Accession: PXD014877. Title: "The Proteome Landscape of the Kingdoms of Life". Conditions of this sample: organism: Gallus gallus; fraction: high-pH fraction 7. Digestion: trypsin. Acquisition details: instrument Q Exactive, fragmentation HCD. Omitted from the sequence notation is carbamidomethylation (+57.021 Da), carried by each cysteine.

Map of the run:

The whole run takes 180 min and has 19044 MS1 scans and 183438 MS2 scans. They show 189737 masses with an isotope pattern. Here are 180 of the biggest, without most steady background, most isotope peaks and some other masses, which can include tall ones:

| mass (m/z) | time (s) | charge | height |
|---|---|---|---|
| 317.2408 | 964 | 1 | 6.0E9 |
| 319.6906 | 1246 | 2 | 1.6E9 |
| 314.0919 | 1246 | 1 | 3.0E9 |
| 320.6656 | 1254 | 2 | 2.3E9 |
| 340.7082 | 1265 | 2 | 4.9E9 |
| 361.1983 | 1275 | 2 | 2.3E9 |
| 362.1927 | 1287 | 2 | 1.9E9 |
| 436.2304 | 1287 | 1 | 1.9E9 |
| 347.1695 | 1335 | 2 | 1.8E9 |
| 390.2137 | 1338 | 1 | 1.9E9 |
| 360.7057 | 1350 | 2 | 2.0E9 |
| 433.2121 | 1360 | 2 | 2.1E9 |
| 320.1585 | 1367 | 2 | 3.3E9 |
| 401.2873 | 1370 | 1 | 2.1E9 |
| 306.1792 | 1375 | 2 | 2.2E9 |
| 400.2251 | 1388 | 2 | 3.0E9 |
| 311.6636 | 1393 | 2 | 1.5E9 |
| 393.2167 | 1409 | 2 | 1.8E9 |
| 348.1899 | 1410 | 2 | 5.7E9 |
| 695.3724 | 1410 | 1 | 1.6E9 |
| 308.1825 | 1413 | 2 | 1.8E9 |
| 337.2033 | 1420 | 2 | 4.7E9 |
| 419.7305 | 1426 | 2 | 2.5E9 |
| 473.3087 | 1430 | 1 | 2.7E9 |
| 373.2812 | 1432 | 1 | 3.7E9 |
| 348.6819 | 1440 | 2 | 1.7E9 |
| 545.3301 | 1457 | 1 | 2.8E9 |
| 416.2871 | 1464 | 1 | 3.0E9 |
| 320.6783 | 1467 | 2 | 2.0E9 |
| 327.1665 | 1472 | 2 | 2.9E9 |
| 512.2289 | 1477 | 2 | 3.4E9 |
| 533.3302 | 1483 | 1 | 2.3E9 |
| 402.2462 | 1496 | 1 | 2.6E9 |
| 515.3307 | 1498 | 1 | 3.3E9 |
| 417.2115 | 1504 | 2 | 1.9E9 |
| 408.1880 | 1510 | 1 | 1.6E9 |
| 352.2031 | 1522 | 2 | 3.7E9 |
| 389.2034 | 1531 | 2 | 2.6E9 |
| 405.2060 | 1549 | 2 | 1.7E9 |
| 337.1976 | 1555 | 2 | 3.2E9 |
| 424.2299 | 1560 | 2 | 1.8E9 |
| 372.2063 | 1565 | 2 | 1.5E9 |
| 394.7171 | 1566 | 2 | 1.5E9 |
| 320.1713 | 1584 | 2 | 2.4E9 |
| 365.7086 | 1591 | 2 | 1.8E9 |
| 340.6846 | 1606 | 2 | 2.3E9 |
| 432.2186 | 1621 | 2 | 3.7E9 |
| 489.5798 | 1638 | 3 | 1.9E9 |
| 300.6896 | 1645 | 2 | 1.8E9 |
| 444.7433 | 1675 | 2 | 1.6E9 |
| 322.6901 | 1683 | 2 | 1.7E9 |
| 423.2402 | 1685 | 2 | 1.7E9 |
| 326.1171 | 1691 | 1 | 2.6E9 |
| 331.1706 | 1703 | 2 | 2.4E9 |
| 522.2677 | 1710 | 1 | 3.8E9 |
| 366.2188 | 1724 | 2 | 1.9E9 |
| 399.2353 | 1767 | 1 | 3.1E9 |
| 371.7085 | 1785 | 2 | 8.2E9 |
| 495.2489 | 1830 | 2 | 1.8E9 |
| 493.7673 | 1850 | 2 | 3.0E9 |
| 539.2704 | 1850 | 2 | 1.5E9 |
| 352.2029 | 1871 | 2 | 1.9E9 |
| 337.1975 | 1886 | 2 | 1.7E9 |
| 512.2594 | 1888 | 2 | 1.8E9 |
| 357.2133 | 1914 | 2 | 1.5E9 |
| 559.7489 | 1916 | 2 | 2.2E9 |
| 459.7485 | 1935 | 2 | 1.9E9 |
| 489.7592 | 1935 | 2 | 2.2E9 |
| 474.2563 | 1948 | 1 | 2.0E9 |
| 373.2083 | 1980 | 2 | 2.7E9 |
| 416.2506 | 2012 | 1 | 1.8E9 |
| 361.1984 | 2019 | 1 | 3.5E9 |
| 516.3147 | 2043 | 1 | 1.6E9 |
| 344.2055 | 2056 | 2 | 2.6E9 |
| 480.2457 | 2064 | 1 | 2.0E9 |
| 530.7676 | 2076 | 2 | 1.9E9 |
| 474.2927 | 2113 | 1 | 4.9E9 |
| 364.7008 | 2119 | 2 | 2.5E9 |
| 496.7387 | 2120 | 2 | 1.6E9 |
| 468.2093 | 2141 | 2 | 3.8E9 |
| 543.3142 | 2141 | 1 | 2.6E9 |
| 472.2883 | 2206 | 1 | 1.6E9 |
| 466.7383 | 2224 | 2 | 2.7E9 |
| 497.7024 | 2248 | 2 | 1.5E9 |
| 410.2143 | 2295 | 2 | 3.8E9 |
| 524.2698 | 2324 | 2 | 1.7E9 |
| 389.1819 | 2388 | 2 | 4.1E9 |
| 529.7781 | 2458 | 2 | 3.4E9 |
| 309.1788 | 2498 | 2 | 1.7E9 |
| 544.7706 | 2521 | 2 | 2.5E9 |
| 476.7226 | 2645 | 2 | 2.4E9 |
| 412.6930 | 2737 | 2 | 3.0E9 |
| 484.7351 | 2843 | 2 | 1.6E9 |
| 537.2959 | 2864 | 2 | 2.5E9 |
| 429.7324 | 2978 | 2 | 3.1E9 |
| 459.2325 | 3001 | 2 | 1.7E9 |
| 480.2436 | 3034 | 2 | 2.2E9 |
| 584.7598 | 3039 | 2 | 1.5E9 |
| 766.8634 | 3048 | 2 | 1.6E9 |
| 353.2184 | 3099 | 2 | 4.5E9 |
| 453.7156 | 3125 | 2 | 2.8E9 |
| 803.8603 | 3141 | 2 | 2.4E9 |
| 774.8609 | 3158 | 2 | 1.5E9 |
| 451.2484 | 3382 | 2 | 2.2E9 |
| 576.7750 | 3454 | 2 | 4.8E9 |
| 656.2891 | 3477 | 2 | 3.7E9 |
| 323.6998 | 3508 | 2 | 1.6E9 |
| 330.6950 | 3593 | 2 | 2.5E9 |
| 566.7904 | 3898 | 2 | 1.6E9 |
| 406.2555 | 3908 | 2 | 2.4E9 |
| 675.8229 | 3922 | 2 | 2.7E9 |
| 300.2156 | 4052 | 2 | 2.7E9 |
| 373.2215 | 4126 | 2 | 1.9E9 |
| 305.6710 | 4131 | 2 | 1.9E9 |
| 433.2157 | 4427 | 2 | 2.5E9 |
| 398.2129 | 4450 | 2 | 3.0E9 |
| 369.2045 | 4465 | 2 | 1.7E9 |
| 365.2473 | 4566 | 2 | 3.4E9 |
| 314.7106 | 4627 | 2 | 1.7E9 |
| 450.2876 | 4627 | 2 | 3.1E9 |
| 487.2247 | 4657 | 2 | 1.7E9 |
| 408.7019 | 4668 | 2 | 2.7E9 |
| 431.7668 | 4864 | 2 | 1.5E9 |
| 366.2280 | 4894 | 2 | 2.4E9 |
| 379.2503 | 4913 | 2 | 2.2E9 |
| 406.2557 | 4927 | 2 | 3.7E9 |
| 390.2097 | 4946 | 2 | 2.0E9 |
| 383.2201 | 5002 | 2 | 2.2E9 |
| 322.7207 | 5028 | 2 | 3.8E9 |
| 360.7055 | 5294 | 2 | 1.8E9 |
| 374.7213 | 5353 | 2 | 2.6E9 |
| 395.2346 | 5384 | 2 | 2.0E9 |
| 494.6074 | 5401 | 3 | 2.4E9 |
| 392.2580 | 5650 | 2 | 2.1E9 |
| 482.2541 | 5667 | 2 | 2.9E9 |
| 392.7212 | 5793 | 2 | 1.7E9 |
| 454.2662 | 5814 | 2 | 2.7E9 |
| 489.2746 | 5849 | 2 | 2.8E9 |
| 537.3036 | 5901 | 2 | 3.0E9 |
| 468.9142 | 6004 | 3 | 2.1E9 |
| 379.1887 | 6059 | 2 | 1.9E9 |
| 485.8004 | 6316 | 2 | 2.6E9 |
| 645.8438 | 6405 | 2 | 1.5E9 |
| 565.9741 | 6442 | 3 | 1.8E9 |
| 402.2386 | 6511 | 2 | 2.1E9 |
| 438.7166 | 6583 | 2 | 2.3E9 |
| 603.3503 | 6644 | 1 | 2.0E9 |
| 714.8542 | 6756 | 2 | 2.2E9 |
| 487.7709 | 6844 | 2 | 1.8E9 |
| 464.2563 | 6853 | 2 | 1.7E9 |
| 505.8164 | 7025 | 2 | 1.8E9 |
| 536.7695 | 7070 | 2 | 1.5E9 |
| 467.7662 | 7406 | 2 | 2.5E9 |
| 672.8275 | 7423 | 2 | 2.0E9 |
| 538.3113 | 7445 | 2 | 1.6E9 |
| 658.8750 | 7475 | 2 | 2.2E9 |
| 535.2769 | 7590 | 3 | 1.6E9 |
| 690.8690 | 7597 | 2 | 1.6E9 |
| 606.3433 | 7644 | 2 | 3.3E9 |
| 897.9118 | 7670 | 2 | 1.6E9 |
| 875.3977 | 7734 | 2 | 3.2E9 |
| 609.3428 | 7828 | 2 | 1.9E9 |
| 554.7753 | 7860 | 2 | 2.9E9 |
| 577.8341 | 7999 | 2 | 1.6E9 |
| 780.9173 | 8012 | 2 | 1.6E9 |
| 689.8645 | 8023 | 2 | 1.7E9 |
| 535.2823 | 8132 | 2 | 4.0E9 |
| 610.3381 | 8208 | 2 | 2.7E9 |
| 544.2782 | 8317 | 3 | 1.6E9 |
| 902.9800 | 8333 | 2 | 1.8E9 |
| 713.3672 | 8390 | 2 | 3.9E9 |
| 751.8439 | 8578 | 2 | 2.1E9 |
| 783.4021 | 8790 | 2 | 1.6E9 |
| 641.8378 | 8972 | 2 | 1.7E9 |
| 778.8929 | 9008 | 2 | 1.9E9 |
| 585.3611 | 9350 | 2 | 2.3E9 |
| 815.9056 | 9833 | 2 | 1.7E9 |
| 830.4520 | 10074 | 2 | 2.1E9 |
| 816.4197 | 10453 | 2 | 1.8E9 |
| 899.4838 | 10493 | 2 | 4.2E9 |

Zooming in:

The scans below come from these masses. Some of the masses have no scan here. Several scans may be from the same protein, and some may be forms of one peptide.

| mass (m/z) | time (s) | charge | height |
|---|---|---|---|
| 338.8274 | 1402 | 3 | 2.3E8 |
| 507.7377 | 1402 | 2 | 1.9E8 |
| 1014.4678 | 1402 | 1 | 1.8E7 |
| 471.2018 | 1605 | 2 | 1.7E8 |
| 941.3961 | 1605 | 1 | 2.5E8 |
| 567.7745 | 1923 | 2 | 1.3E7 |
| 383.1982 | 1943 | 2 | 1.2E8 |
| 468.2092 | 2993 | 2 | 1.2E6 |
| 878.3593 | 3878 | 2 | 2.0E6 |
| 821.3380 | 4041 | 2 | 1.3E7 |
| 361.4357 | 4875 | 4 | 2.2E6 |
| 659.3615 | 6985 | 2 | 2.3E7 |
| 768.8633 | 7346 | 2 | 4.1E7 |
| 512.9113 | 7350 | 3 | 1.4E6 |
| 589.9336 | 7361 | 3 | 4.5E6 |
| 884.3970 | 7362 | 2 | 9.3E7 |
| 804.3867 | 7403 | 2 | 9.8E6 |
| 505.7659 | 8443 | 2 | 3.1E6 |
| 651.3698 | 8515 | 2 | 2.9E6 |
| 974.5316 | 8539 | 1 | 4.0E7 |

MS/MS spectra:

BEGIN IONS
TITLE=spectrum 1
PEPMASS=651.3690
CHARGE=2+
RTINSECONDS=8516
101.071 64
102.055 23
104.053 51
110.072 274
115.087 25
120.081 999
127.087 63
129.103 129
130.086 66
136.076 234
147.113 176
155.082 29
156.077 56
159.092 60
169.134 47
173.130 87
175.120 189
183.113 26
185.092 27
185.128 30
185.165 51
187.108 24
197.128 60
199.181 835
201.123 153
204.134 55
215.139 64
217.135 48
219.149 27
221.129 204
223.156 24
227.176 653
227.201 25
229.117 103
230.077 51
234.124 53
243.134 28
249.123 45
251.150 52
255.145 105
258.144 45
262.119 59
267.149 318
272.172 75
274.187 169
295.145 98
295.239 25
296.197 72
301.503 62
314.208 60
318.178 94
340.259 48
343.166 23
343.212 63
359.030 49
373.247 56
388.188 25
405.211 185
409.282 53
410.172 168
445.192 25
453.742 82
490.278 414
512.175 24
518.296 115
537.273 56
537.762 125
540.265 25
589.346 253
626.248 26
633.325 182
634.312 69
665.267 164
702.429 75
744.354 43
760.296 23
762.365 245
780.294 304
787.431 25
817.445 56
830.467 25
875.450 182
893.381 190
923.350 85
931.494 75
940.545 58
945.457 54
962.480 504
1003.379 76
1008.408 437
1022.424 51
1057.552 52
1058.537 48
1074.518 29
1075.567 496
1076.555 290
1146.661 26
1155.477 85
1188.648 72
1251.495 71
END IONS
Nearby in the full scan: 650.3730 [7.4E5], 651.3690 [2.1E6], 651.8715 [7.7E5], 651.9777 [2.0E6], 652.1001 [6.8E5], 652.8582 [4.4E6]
Marked peaks: [(147.113, "y1 +K"), (204.134, "y2 +G"), (318.178, "y3 +N"), (405.211, "y4 +S"), (518.296, "y5 +I"), (633.325, "y6 +D"), (762.365, "y7 +E"), (875.450, "y8 +L"), (962.480, "y9 +S"), (1075.567, "y10 +L"), (1188.648, "y11 +L"), (227.176, "b2 +IL"), (340.259, "b3 +L"), (129.103, "y1-H2O"), (130.086, "y1-NH3"), (187.108, "y2-NH3"), (388.188, "y4-NH3"), (744.354, "y7-H2O"), (945.457, "y9-NH3"), (1057.552, "y10-H2O"), (1058.537, "y10-NH3"), (409.282, "b4-H2O"), (199.181, "a2"), (296.197, "int(LLS-H2O)"), (314.208, "int(LLS)"), (445.192, "int(SLED)"), (102.055, "imm. E")]
Shortlist:
1. ILLSLEDISNGK (99%)
Source protein: Fanconi anemia complementation group B (FANCB, A0A8V0X9C3)

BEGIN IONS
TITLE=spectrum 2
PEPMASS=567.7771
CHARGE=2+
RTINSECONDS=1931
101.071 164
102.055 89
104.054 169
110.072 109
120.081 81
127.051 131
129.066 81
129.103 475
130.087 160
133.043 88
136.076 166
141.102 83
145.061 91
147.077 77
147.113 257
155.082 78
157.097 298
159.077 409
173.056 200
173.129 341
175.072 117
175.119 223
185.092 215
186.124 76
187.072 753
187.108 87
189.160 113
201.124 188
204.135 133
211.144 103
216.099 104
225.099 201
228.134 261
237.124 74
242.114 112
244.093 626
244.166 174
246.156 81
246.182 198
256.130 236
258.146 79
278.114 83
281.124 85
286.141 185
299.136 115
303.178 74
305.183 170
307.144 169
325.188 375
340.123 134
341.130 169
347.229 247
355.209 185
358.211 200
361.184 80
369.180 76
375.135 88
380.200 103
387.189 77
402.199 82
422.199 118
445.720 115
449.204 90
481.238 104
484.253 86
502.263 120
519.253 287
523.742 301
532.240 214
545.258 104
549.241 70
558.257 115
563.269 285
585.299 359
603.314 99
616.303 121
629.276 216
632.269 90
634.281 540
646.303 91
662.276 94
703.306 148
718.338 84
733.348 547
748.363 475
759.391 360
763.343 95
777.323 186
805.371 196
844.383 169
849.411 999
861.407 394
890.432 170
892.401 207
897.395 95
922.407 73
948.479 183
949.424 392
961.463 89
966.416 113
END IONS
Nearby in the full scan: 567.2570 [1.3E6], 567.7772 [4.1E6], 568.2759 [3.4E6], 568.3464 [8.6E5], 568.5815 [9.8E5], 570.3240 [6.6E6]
Marked peaks: [(147.113, "y1 +K"), (355.209, "y3 +HA"), (484.253, "y4 +E"), (585.299, "y5 +T"), (748.363, "y6 +Y"), (849.411, "y7 +T"), (948.479, "y8 +V"), (187.072, "b2 +DA"), (286.141, "b3 +V"), (387.189, "b4 +T"), (129.103, "y1-H2O"), (130.087, "y1-NH3"), (201.124, "y2-NH3"), (369.180, "b4-H2O"), (532.240, "b5-H2O"), (159.077, "a2"), (258.146, "a3"), (102.055, "imm. E"), (110.072, "imm. H"), (136.076, "imm. Y")]
Shortlist:
1. DAVTYTEHAK (99%)
Source protein: Histone H4 (H4-I, P62801) (or a close relative)

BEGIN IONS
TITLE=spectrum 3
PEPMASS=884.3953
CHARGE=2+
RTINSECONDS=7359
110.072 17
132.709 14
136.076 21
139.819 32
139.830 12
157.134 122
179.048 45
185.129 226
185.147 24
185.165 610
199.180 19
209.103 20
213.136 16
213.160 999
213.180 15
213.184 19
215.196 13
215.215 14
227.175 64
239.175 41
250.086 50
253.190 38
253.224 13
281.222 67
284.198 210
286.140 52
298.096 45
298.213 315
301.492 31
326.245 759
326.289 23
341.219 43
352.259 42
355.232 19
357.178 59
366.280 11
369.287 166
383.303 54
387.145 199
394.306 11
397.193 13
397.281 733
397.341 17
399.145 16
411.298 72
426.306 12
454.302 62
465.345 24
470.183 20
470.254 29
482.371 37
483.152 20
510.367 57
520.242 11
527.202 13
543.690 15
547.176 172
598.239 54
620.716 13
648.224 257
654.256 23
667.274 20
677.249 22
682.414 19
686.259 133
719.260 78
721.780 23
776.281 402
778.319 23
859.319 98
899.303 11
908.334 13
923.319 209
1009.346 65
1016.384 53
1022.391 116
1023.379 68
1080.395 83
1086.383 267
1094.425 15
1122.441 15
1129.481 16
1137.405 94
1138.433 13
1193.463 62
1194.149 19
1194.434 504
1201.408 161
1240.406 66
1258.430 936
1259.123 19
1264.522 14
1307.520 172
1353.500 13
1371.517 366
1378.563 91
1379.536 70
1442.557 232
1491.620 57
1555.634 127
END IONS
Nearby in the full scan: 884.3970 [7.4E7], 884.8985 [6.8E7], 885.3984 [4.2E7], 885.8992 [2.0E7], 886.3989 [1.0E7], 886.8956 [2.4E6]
Marked peaks: [(179.048, "y1 +C"), (250.086, "y2 +A"), (387.145, "y3 +H"), (547.176, "y4 +C"), (648.224, "y5 +T"), (719.260, "y6 +A"), (776.281, "y7 +G"), (923.319, "y8 +M[Oxidation]"), (1086.383, "y9 +Y"), (543.690, "y9^2"), (1201.408, "y10 +D"), (1258.430, "y11 +G"), (1371.517, "y12 +L"), (686.259, "y12^2"), (1442.557, "y13 +A"), (721.780, "y13^2"), (1555.634, "y14 +L"), (778.319, "y14^2"), (213.160, "b2 +VI"), (326.245, "b3 +L"), (397.281, "b4 +A"), (510.367, "b5 +L"), (682.414, "b7 +GD"), (859.319, "y8-CH4SO"), (1137.405, "y10-CH4SO"), (1194.434, "y11-CH4SO"), (620.716, "y11-H2O^2"), (1307.520, "y12-CH4SO"), (1353.500, "y12-H2O"), (677.249, "y12-H2O^2"), (185.165, "a2"), (369.287, "a4"), (482.371, "a5"), (157.134, "int(LA-CO)"), (185.129, "int(LA)"), (199.180, "int(IL-CO)"), (209.103, "int(HA)"), (227.175, "int(IL)"), (286.140, "int(LGD)"), (298.096, "int(CH)"), (298.213, "int(ILA)"), (355.232, "int(LALG)"), (357.178, "int(ALGD)"), (399.145, "int(TCH)"), (411.298, "int(ILAL)"), (470.183, "int(ATCH)"), (483.152, "int(GDYM[Oxidation])"), (110.072, "imm. H"), (136.076, "imm. Y")]
Shortlist:
1. VILALGDYM[Oxidation]GATCHAC (99%)
Source protein: Eukaryotic initiation factor 4A-II (EIF4A2, Q8JFP1)

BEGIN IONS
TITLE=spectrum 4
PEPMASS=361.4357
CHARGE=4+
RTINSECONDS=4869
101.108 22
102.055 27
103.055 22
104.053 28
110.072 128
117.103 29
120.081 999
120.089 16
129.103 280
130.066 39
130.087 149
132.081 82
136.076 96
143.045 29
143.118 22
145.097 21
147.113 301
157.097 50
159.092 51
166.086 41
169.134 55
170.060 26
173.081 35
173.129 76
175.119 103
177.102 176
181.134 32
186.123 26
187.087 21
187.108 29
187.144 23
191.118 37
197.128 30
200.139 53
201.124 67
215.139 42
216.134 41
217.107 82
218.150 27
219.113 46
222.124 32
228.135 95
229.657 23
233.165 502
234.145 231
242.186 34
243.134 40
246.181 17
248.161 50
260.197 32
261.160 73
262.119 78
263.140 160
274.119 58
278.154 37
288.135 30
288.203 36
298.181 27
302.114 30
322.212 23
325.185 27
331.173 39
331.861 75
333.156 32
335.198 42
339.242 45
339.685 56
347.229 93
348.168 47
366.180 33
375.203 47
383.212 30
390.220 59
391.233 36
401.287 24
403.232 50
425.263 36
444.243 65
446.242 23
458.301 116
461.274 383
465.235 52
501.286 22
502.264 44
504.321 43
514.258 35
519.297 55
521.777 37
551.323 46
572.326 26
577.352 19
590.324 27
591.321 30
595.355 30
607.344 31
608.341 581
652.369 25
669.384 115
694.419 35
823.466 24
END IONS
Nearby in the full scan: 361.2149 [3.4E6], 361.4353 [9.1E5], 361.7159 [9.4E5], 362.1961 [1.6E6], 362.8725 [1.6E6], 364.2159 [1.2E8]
Marked peaks: none made
Shortlist: none found

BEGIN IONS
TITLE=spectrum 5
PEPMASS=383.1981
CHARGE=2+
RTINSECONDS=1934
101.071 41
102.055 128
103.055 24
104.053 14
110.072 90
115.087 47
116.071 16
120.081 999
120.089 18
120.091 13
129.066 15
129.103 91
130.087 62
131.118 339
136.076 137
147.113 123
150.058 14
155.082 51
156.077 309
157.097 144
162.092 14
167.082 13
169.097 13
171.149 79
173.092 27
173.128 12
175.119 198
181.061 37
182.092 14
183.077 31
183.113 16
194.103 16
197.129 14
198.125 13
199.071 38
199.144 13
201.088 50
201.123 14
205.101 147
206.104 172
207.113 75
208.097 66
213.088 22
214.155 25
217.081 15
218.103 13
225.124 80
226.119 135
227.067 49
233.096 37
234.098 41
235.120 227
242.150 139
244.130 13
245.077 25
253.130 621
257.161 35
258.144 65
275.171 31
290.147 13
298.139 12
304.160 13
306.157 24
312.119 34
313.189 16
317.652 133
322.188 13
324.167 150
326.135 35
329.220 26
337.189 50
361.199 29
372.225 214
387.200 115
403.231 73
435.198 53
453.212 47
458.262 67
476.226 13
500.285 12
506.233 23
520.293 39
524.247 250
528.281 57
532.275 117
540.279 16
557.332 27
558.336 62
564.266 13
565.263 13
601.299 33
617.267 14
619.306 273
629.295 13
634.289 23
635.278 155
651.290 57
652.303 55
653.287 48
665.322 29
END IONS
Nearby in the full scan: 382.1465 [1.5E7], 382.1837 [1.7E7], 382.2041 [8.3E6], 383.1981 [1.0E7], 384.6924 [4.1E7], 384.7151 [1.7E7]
Marked peaks: [(156.077, "y1 +H"), (253.130, "y2 +P"), (324.167, "y3 +A"), (453.212, "y4 +E"), (524.247, "y5 +A"), (652.303, "y6 +Q"), (242.150, "b2 +LQ"), (313.189, "b3 +A"), (235.120, "y2-H2O"), (306.157, "y3-H2O"), (435.198, "y4-H2O"), (218.103, "y4-H2O^2"), (506.233, "y5-H2O"), (634.289, "y6-H2O"), (635.278, "y6-NH3"), (317.652, "y6-H2O^2"), (225.124, "b2-NH3"), (214.155, "a2"), (298.139, "int(EAP)"), (101.071, "imm. Q"), (102.055, "imm. E"), (110.072, "imm. H")]
Shortlist:
1. LQAEAPH (99%)
Source protein: Eukaryotic initiation factor 4A-II (EIF4A2, Q8JFP1)

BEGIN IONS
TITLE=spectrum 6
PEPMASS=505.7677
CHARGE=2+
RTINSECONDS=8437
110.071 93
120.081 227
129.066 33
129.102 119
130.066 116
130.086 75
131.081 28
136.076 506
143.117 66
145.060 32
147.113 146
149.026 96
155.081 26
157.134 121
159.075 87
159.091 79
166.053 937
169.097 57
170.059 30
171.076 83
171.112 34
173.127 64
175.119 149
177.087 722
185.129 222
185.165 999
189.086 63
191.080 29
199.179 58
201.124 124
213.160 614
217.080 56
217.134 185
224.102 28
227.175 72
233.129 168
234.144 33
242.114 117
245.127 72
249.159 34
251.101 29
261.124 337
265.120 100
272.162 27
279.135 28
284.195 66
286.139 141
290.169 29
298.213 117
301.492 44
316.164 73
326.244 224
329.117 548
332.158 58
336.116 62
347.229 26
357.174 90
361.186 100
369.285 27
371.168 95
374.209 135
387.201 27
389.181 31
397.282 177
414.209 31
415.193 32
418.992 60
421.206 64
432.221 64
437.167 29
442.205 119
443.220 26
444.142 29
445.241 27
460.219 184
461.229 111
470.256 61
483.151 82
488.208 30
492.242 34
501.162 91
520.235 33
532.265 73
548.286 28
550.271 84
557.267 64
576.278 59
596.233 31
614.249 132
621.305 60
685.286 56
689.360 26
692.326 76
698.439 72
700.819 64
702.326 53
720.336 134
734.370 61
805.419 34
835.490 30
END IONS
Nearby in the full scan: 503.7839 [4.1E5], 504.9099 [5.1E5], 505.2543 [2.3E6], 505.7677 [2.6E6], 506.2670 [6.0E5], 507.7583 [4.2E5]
Relative to scan 3, this peptide measures about 757.26 Da lighter. Recurring here: scan 3's b2, b3 and b4. Shifted by that mass: scan 3's y10 to 444.142 (y3 here), y11 to 501.162 (y4 here), y12 to 614.249 (y5 here), y13 to 685.286 (y6 here).
Marked peaks: [(166.053, "y1 +M[Oxidation]"), (329.117, "y2 +Y"), (444.142, "y3 +D"), (501.162, "y4 +G"), (614.249, "y5 +L"), (685.286, "y6 +A"), (213.160, "b2 +VI"), (326.244, "b3 +L"), (397.282, "b4 +A"), (265.120, "y2-CH4SO"), (437.167, "y4-CH4SO"), (483.151, "y4-H2O"), (596.233, "y5-H2O"), (734.370, "y7-CH4SO"), (185.165, "a2"), (369.285, "a4"), (286.139, "int(LGD)"), (298.213, "int(ILA)"), (336.116, "int(GDY)"), (357.174, "int(ALGD)"), (136.076, "imm. Y")]
Shortlist:
1. VILALGDYM[Oxidation] (65%)
2. VLLALGDYM[Oxidation] (25%)
Source protein: Eukaryotic initiation factor 4A-II (EIF4A2, Q8JFP1) (or a close relative)

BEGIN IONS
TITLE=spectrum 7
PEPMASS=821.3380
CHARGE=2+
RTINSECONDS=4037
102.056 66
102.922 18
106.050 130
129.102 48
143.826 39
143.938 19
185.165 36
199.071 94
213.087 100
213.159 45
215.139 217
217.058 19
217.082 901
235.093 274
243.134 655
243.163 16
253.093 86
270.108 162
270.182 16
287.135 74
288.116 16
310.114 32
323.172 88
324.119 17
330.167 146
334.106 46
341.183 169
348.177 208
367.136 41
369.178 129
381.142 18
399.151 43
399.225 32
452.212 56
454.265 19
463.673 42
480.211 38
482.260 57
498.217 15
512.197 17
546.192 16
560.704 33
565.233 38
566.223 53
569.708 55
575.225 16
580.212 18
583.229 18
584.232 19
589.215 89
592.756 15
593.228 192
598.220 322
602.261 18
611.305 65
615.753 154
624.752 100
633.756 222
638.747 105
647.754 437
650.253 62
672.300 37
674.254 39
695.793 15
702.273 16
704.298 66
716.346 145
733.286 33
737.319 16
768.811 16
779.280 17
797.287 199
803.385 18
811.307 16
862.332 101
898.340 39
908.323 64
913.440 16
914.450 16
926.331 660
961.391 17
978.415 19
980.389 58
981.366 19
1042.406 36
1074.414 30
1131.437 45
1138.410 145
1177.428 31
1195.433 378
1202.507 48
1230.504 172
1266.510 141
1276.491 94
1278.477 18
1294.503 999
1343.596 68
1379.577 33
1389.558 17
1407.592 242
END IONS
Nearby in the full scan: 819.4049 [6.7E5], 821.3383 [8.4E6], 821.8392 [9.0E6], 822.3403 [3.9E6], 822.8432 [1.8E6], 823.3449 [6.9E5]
Marked peaks: [(106.050, "y1 +S"), (235.093, "y2 +E"), (348.177, "y3 +I"), (716.346, "y7"), (253.093, "b2 +DH"), (310.114, "b3 +G"), (367.136, "b4 +G"), (593.228, "b6 +PE"), (650.253, "b7 +G"), (797.287, "b8 +M[Oxidation]"), (399.151, "b8^2"), (926.331, "b9 +E"), (463.673, "b9^2"), (512.197, "b10^2 +P"), (1138.410, "b11 +D"), (569.708, "b11^2"), (1195.433, "b12 +G"), (598.220, "b12^2"), (1294.503, "b13 +V"), (647.754, "b13^2"), (1407.592, "b14 +I"), (704.298, "b14^2"), (768.811, "b15^2 +E"), (217.082, "y2-H2O"), (330.167, "y3-H2O"), (575.225, "b6-H2O"), (733.286, "b8-CH4SO"), (779.280, "b8-H2O"), (862.332, "b9-CH4SO"), (908.323, "b9-H2O"), (1074.414, "b11-CH4SO"), (560.704, "b11-H2O^2"), (1131.437, "b12-CH4SO"), (1177.428, "b12-H2O"), (589.215, "b12-H2O^2"), (1230.504, "b13-CH4SO"), (1276.491, "b13-H2O"), (638.747, "b13-H2O^2"), (565.233, "a6"), (898.340, "a9"), (1266.510, "a13"), (185.165, "int(VI-CO)"), (213.087, "int(PD)"), (213.159, "int(VI)"), (215.139, "int(IE-CO)"), (243.134, "int(IE)"), (270.108, "int(PDG)"), (270.182, "int(GVI)"), (334.106, "int(EGM[Oxidation])"), (369.178, "int(PDGV)"), (399.225, "int(GVIE)"), (482.260, "int(PDGVI)"), (611.305, "int(PDGVIE)"), (102.056, "imm. E")]
Shortlist:
1. DHGGPEGM[Oxidation]EPDGVIES (99%)
Source protein: Eukaryotic initiation factor 4A-II (EIF4A2, Q8JFP1)

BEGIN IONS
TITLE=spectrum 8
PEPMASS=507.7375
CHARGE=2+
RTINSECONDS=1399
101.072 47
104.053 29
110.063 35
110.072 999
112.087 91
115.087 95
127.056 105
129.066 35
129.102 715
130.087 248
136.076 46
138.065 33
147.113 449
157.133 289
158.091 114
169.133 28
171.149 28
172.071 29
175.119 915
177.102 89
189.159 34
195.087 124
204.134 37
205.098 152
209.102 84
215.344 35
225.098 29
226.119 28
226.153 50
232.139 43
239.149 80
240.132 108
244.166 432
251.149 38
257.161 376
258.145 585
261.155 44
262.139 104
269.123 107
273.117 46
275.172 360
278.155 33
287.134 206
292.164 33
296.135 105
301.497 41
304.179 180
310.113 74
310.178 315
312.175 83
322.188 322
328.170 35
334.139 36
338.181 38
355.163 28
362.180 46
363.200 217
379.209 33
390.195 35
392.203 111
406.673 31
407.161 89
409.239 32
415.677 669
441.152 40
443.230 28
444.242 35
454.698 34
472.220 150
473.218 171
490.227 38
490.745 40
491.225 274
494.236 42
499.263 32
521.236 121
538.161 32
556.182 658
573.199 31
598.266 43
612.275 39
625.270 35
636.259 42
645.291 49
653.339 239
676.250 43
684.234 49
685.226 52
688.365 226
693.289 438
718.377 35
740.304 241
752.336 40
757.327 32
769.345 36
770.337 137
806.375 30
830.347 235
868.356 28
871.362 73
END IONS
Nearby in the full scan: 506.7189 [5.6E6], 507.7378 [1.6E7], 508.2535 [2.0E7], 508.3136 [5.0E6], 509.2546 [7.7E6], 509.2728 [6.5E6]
Marked peaks: [(147.113, "y1 +K"), (275.172, "y2 +Q"), (390.195, "y3 +D"), (521.236, "y4 +M"), (636.259, "y5 +D"), (693.289, "y6 +G"), (830.347, "y7 +H"), (415.677, "y7^2"), (472.220, "y8^2 +L"), (322.188, "b3 +ALH"), (379.209, "b4 +G"), (494.236, "b5 +D"), (625.270, "b6 +M"), (740.304, "b7 +D"), (868.356, "b8 +Q"), (129.102, "y1-H2O"), (130.087, "y1-NH3"), (257.161, "y2-H2O"), (258.145, "y2-NH3"), (406.673, "y7-H2O^2"), (407.161, "y7-NH3^2"), (304.179, "b3-H2O"), (157.133, "a2"), (195.087, "int(HG)"), (251.149, "int(LH)"), (310.113, "int(HGD)"), (101.072, "imm. Q"), (104.053, "imm. M"), (110.072, "imm. H")]
Shortlist:
1. ALHGDMDQK (99%)
Source protein: Eukaryotic initiation factor 4A-II (EIF4A2, Q8JFP1)

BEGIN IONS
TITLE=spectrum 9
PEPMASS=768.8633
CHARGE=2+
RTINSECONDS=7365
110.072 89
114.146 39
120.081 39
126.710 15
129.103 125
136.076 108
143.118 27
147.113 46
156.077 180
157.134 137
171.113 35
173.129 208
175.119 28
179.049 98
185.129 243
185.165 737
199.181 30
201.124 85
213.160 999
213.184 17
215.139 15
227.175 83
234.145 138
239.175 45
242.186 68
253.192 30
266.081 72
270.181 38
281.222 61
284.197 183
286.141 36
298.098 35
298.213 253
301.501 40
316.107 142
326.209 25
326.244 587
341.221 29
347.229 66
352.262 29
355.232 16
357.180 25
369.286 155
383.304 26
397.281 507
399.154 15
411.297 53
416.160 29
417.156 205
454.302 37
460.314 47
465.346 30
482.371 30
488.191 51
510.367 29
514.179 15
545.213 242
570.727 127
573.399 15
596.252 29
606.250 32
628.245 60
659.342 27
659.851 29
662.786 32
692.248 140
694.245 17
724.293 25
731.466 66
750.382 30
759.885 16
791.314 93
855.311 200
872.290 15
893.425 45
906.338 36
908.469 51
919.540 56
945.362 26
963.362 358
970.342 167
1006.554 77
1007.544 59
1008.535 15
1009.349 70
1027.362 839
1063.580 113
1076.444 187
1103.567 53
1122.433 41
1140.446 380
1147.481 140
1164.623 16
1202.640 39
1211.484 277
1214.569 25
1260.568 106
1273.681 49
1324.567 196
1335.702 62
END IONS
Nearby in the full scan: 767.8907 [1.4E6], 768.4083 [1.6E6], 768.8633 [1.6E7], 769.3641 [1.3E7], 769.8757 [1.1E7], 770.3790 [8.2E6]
Against scan 3, this peptide measures about 231.06 Da lighter. The peaks in common include scan 3's b2, b3, b4 and b5. Moved by the same mass: scan 3's y3 to 156.077 (y1 here), y4 to 316.107 (y2 here), y5 to 417.156 (y3 here), y6 to 488.191 (y4 here), y7 to 545.213 (y5 here).
Marked peaks: [(156.077, "y1 +H"), (316.107, "y2 +C"), (417.156, "y3 +T"), (488.191, "y4 +A"), (545.213, "y5 +G"), (692.248, "y6 +M[Oxidation]"), (855.311, "y7 +Y"), (970.342, "y8 +D"), (1027.362, "y9 +G"), (514.179, "y9^2"), (1140.446, "y10 +L"), (570.727, "y10^2"), (1211.484, "y11 +A"), (606.250, "y11^2"), (1324.567, "y12 +L"), (662.786, "y12^2"), (213.160, "b2 +VI"), (326.244, "b3 +L"), (397.281, "b4 +A"), (510.367, "b5 +L"), (298.098, "y2-H2O"), (791.314, "y7-CH4SO"), (906.338, "y8-CH4SO"), (963.362, "y9-CH4SO"), (1009.349, "y9-H2O"), (1076.444, "y10-CH4SO"), (1122.433, "y10-H2O"), (1147.481, "y11-CH4SO"), (1260.568, "y12-CH4SO"), (185.165, "a2"), (369.286, "a4"), (482.371, "a5"), (143.118, "int(LG-CO)"), (157.134, "int(LA-CO)"), (171.113, "int(LG)"), (185.129, "int(LA)"), (199.181, "int(IL-CO)"), (227.175, "int(IL)"), (286.141, "int(LGD)"), (298.213, "int(ILA)"), (355.232, "int(LALG)"), (357.180, "int(ALGD)"), (411.297, "int(ILAL)"), (110.072, "imm. H"), (136.076, "imm. Y")]
Shortlist:
1. VILALGDYM[Oxidation]GATCH (99%)
Source protein: Eukaryotic initiation factor 4A-II (EIF4A2, Q8JFP1)

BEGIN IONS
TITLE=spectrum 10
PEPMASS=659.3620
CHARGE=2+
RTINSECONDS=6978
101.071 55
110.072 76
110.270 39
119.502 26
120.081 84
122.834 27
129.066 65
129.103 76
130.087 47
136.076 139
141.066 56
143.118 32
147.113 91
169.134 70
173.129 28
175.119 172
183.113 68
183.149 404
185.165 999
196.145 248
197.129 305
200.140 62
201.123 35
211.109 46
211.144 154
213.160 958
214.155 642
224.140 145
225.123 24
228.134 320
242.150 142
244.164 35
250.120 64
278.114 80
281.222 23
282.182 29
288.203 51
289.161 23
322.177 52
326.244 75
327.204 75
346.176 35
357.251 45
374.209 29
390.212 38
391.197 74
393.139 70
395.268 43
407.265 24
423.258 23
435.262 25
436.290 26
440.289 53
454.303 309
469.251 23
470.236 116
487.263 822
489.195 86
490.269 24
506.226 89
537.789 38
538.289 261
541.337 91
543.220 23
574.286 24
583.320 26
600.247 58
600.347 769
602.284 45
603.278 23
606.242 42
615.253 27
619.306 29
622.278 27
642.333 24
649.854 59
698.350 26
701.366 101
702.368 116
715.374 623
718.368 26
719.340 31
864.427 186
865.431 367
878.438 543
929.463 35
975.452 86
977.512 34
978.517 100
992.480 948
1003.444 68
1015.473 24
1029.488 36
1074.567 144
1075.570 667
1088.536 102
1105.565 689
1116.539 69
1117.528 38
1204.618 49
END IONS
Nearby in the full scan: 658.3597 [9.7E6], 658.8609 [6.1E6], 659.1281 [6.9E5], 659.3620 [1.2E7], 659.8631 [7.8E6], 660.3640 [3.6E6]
Marked peaks: [(175.119, "y1 +R"), (289.161, "y2 +N"), (390.212, "y3 +T"), (487.263, "y4 +P"), (600.347, "y5 +L"), (715.374, "y6 +D"), (878.438, "y7 +Y"), (992.480, "y8 +N"), (1105.565, "y9 +I"), (213.160, "b2 +LV"), (326.244, "b3 +I"), (440.289, "b4 +N"), (469.251, "y4-H2O"), (470.236, "y4-NH3"), (583.320, "y5-NH3"), (698.350, "y6-NH3"), (975.452, "y8-NH3"), (1088.536, "y9-NH3"), (423.258, "b4-NH3"), (185.165, "a2"), (183.149, "int(LP-CO)"), (200.140, "int(IN-CO)"), (211.144, "int(LP)"), (228.134, "int(IN)"), (250.120, "int(NY-CO)"), (278.114, "int(NY)"), (327.204, "int(VIN)"), (391.197, "int(INY)"), (393.139, "int(NYD)"), (490.269, "int(VINY)"), (506.226, "int(INYD)"), (136.076, "imm. Y")]
Shortlist:
1. LVINYDLPTNR (99%)
Source protein: Eukaryotic initiation factor 4A-II (EIF4A2, Q8JFP1) (or a close relative)

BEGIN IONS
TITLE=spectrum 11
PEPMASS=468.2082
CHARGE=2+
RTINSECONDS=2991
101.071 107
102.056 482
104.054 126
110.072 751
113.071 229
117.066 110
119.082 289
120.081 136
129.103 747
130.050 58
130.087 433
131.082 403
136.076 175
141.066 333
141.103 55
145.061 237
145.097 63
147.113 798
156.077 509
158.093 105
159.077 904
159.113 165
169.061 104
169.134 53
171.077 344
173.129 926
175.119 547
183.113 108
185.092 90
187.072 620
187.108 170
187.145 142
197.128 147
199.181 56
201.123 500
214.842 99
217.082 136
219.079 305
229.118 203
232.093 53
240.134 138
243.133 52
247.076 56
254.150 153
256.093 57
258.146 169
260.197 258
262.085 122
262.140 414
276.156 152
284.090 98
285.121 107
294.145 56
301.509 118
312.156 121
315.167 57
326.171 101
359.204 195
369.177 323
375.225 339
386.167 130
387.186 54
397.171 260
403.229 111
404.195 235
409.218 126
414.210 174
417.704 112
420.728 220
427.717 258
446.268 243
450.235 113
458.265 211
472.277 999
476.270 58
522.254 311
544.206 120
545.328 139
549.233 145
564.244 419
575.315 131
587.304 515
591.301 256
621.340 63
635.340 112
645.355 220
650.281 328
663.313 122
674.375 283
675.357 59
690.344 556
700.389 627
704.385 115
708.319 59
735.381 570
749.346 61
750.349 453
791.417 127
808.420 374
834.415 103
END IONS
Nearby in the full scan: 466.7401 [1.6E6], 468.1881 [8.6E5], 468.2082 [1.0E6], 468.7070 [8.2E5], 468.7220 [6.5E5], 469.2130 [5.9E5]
Compared with scan 2, the neutral mass is about 199.14 Da lighter. The peaks in common include that scan's b2 and b4. Shifted by that mass: that scan's y3 to 156.077 (y1 here), y4 to 285.121 (y2 here), y5 to 386.167 (y3 here), y6 to 549.233 (y4 here), y7 to 650.281 (y5 here).
Marked peaks: [(156.077, "y1 +H"), (285.121, "y2 +E"), (386.167, "y3 +T"), (549.233, "y4 +Y"), (650.281, "y5 +T"), (749.346, "y6 +V"), (187.072, "b2 +DA"), (387.186, "b4 +VT"), (169.061, "b2-H2O"), (369.177, "b4-H2O"), (159.077, "a2"), (258.146, "a3"), (102.056, "imm. E"), (110.072, "imm. H"), (136.076, "imm. Y")]
Shortlist:
1. DAVTYTEH (90%)
Source protein: Histone H4 (H4-I, P62801) (or a close relative)

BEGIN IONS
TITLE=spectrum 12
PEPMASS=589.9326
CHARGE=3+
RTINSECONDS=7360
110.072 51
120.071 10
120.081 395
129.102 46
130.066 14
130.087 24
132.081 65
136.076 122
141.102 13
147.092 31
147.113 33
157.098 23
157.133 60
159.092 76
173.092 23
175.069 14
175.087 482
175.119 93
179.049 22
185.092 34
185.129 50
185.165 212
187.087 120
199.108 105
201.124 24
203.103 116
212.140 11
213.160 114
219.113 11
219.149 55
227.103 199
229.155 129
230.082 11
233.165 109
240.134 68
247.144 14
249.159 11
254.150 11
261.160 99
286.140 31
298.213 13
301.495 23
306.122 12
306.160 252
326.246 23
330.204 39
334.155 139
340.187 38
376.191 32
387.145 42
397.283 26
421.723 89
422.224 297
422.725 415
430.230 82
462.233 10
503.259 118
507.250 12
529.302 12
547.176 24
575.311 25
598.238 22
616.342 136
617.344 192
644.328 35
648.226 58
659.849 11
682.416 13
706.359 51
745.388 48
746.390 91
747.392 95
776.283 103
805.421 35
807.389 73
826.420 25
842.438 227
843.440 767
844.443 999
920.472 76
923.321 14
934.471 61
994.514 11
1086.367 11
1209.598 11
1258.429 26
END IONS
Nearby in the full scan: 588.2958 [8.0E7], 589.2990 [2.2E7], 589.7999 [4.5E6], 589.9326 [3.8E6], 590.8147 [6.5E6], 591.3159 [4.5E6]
The same neutral mass as scan 3, at another charge and at about the same time. Recurring here: scan 3's b7, y1, y3, y4, y5, y7, y8 and y11.
Marked peaks: [(179.049, "y1 +C"), (387.145, "y3 +HA"), (547.176, "y4 +C"), (648.226, "y5 +T"), (776.283, "y7 +GA"), (923.321, "y8 +M[Oxidation]"), (1258.429, "y11 +GDY"), (213.160, "b2 +VI"), (326.246, "b3 +L"), (397.283, "b4 +A"), (682.416, "b7 +LGD"), (185.165, "a2"), (110.072, "imm. H"), (136.076, "imm. Y")]
Shortlist:
1. VILALGDYM[Oxidation]GATCHAC (90%)
Source protein: Eukaryotic initiation factor 4A-II (EIF4A2, Q8JFP1)

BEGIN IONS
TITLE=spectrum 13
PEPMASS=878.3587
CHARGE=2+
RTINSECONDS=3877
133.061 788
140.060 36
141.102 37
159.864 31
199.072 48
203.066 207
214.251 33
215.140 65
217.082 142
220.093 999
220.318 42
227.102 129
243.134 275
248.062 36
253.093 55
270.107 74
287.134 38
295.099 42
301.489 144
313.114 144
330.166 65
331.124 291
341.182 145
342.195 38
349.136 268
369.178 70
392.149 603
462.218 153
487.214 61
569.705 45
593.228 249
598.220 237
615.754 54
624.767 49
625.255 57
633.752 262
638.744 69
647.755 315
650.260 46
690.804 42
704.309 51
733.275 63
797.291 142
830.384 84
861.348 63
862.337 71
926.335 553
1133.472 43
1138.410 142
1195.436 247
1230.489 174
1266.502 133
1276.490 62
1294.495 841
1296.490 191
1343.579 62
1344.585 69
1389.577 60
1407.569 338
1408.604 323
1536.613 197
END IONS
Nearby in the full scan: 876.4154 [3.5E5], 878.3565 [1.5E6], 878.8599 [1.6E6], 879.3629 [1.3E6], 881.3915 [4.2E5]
Against scan 7, this peptide measures about 114.04 Da heavier. The peaks in common include that scan's b11, b11^2, b12, b12^2, b13, b13^2, b14 and b14^2. Moved by the same mass: scan 7's y1 to 220.093 (y2 here), y2 to 349.136 (y3 here), y3 to 462.218 (y4 here), y7 to 830.384 (y8 here).
Marked peaks: [(133.061, "y1 +N"), (220.093, "y2 +S"), (349.136, "y3 +E"), (462.218, "y4 +I"), (830.384, "y8"), (1389.577, "y13"), (253.093, "b2 +DH"), (593.228, "b6"), (650.260, "b7 +G"), (797.291, "b8 +M[Oxidation]"), (926.335, "b9 +E"), (1138.410, "b11 +PD"), (569.705, "b11^2"), (1195.436, "b12 +G"), (598.220, "b12^2"), (1294.495, "b13 +V"), (647.755, "b13^2"), (1407.569, "b14 +I"), (704.309, "b14^2"), (1536.613, "b15 +E"), (203.066, "y2-NH3"), (331.124, "y3-H2O"), (862.337, "b9-CH4SO"), (1276.490, "b13-H2O"), (638.744, "b13-H2O^2"), (1343.579, "b14-CH4SO"), (1266.502, "a13"), (199.072, "int(ES-H2O)"), (215.140, "int(IE-CO)"), (217.082, "int(ES)"), (227.102, "int(PE)"), (243.134, "int(IE)"), (270.107, "int(PDG)"), (330.166, "int(IES)"), (369.178, "int(PDGV)"), (1344.585, "b14-CH4SO iso1")]
Shortlist:
1. DHGGPEGM[Oxidation]EPDGVIESN (99%)
Source protein: Eukaryotic initiation factor 4A-II (EIF4A2, Q8JFP1)

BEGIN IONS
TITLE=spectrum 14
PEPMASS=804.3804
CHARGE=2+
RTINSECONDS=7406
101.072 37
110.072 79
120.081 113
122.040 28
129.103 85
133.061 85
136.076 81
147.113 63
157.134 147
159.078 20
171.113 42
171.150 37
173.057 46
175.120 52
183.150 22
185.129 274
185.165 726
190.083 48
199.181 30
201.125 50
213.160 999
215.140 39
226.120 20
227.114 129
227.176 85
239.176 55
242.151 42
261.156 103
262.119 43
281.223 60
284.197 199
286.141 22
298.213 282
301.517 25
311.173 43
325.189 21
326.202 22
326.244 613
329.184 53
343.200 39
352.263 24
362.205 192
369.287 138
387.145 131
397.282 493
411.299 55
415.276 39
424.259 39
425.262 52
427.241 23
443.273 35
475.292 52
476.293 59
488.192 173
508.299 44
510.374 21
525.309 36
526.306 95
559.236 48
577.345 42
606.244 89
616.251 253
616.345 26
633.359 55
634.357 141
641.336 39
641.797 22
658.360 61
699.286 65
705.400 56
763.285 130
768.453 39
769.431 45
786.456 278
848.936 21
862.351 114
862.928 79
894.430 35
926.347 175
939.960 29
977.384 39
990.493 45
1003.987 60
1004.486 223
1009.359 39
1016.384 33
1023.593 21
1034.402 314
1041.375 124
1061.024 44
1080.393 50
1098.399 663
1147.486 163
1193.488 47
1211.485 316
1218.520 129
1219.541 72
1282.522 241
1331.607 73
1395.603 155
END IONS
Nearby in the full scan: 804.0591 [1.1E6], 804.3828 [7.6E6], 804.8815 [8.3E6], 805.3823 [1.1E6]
Relative to scan 9, this peptide measures about 71.03 Da heavier. Recurring here: that scan's b2, b3 and b4. Moved by the same mass: scan 9's y1 to 227.114 (y2 here), y2 to 387.145 (y3 here), y3 to 488.192 (y4 here), y4 to 559.236 (y5 here), y5 to 616.251 (y6 here).
Marked peaks: [(227.114, "y2 +HA"), (387.145, "y3 +C"), (488.192, "y4 +T"), (559.236, "y5 +A"), (616.251, "y6 +G"), (763.285, "y7 +M[Oxidation]"), (926.347, "y8 +Y"), (1041.375, "y9 +D"), (1098.399, "y10 +G"), (1211.485, "y11 +L"), (606.244, "y11^2"), (1282.522, "y12 +A"), (1395.603, "y13 +L"), (213.160, "b2 +VI"), (326.244, "b3 +L"), (397.282, "b4 +A"), (699.286, "y7-CH4SO"), (862.351, "y8-CH4SO"), (977.384, "y9-CH4SO"), (1034.402, "y10-CH4SO"), (1080.393, "y10-H2O"), (1147.486, "y11-CH4SO"), (1218.520, "y12-CH4SO"), (1331.607, "y13-CH4SO"), (185.165, "a2"), (369.287, "a4"), (157.134, "int(LA-CO)"), (171.113, "int(LG)"), (173.057, "int(GD)"), (185.129, "int(LA)"), (199.181, "int(IL-CO)"), (227.176, "int(IL)"), (242.151, "int(ALG)"), (286.141, "int(LGD)"), (298.213, "int(ILA)"), (411.299, "int(ILAL)"), (110.072, "imm. H"), (136.076, "imm. Y")]
Shortlist:
1. VILALGDYM[Oxidation]GATCHA (99%)
Source protein: Eukaryotic initiation factor 4A-II (EIF4A2, Q8JFP1)

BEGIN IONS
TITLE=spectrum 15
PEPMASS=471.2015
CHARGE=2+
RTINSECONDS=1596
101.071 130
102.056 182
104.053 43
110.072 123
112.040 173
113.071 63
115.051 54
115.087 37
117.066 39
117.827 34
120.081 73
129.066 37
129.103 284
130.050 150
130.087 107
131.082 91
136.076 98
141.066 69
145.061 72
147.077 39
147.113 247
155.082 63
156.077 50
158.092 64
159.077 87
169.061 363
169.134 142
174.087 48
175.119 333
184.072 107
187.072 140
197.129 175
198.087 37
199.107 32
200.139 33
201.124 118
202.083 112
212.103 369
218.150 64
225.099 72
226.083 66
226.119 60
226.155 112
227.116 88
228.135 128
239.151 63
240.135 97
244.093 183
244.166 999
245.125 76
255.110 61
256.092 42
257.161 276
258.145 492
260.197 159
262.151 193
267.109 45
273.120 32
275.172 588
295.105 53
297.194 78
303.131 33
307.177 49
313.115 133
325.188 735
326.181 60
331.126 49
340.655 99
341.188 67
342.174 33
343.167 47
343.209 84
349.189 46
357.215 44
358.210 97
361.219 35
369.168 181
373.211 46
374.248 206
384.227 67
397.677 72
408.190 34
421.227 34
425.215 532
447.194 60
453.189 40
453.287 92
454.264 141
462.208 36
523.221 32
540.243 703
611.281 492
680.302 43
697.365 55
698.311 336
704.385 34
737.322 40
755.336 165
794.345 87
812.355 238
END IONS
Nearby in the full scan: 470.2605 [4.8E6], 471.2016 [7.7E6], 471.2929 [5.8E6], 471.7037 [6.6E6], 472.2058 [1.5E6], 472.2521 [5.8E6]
Marked peaks: [(175.119, "y1 +R"), (262.151, "y2 +S"), (425.215, "y3 +Y"), (540.243, "y4 +D"), (611.281, "y5 +A"), (698.311, "y6 +S"), (755.336, "y7 +G"), (812.355, "y8 +G"), (130.050, "b1 +[Acetyl]-S"), (187.072, "b2 +G"), (244.093, "b3 +G"), (331.126, "b4 +S"), (158.092, "y1-NH3"), (245.125, "y2-NH3"), (408.190, "y3-NH3"), (680.302, "y6-H2O"), (340.655, "y6-H2O^2"), (737.322, "y7-H2O"), (369.168, "y7-H2O^2"), (794.345, "y8-H2O"), (397.677, "y8-H2O^2"), (169.061, "b2-H2O"), (226.083, "b3-H2O"), (313.115, "b4-H2O"), (102.056, "a1"), (159.077, "a2"), (303.131, "a4"), (184.072, "int(GGS-H2O)"), (202.083, "int(GGS)"), (273.120, "int(GGSA)"), (136.076, "imm. Y")]
Shortlist:
1. [Acetyl]-SGGSADYSR (99%)
Source protein: Eukaryotic initiation factor 4A-II (EIF4A2, Q8JFP1)

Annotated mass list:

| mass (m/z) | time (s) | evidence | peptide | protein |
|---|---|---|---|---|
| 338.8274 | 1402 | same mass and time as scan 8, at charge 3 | ALHGDMDQK | EIF4A2 |
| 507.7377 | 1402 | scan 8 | ALHGDMDQK | EIF4A2 |
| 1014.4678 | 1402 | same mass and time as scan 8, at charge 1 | ALHGDMDQK | EIF4A2 |
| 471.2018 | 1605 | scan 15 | [Acetyl]-SGGSADYSR | EIF4A2 |
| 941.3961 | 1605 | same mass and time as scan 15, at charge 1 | [Acetyl]-SGGSADYSR | EIF4A2 |
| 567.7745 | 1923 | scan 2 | DAVTYTEHAK | H4-I (or a close relative) |
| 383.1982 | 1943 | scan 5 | LQAEAPH | EIF4A2 |
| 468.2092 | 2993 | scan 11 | DAVTYTEH | H4-I (or a close relative) |
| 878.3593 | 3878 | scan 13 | DHGGPEGM[Oxidation]EPDGVIESN | EIF4A2 |
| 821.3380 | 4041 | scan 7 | DHGGPEGM[Oxidation]EPDGVIES | EIF4A2 |
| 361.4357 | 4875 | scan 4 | no label | - |
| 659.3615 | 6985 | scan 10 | LVINYDLPTNR | EIF4A2 (or a close relative) |
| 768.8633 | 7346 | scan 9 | VILALGDYM[Oxidation]GATCH | EIF4A2 |
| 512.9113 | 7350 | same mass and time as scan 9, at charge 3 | VILALGDYM[Oxidation]GATCH | EIF4A2 |
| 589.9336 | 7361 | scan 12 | VILALGDYM[Oxidation]GATCHAC | EIF4A2 |
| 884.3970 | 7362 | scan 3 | VILALGDYM[Oxidation]GATCHAC | EIF4A2 |
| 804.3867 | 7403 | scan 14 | VILALGDYM[Oxidation]GATCHA | EIF4A2 |
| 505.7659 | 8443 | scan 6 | VILALGDYM[Oxidation] (I or L uncertain) | EIF4A2 (or a close relative) |
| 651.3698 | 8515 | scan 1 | ILLSLEDISNGK | FANCB |
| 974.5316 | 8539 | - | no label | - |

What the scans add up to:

- Scans 2 and 11: 2 peptides of Histone H4 (H4-I, P62801). These scans cover residues 69-78 of its 103 residues. Each could also come from a close relative.
- Scans 3, 5, 6, 7, 8, 9, 10, 12, 13, 14 and 15: 10 peptides of Eukaryotic initiation factor 4A-II (EIF4A2, Q8JFP1). These scans cover residues 2-27, 120-135, 148-154, 302-310 and 344-354 of its 407 residues. 2 of the peptides could also come from a close relative.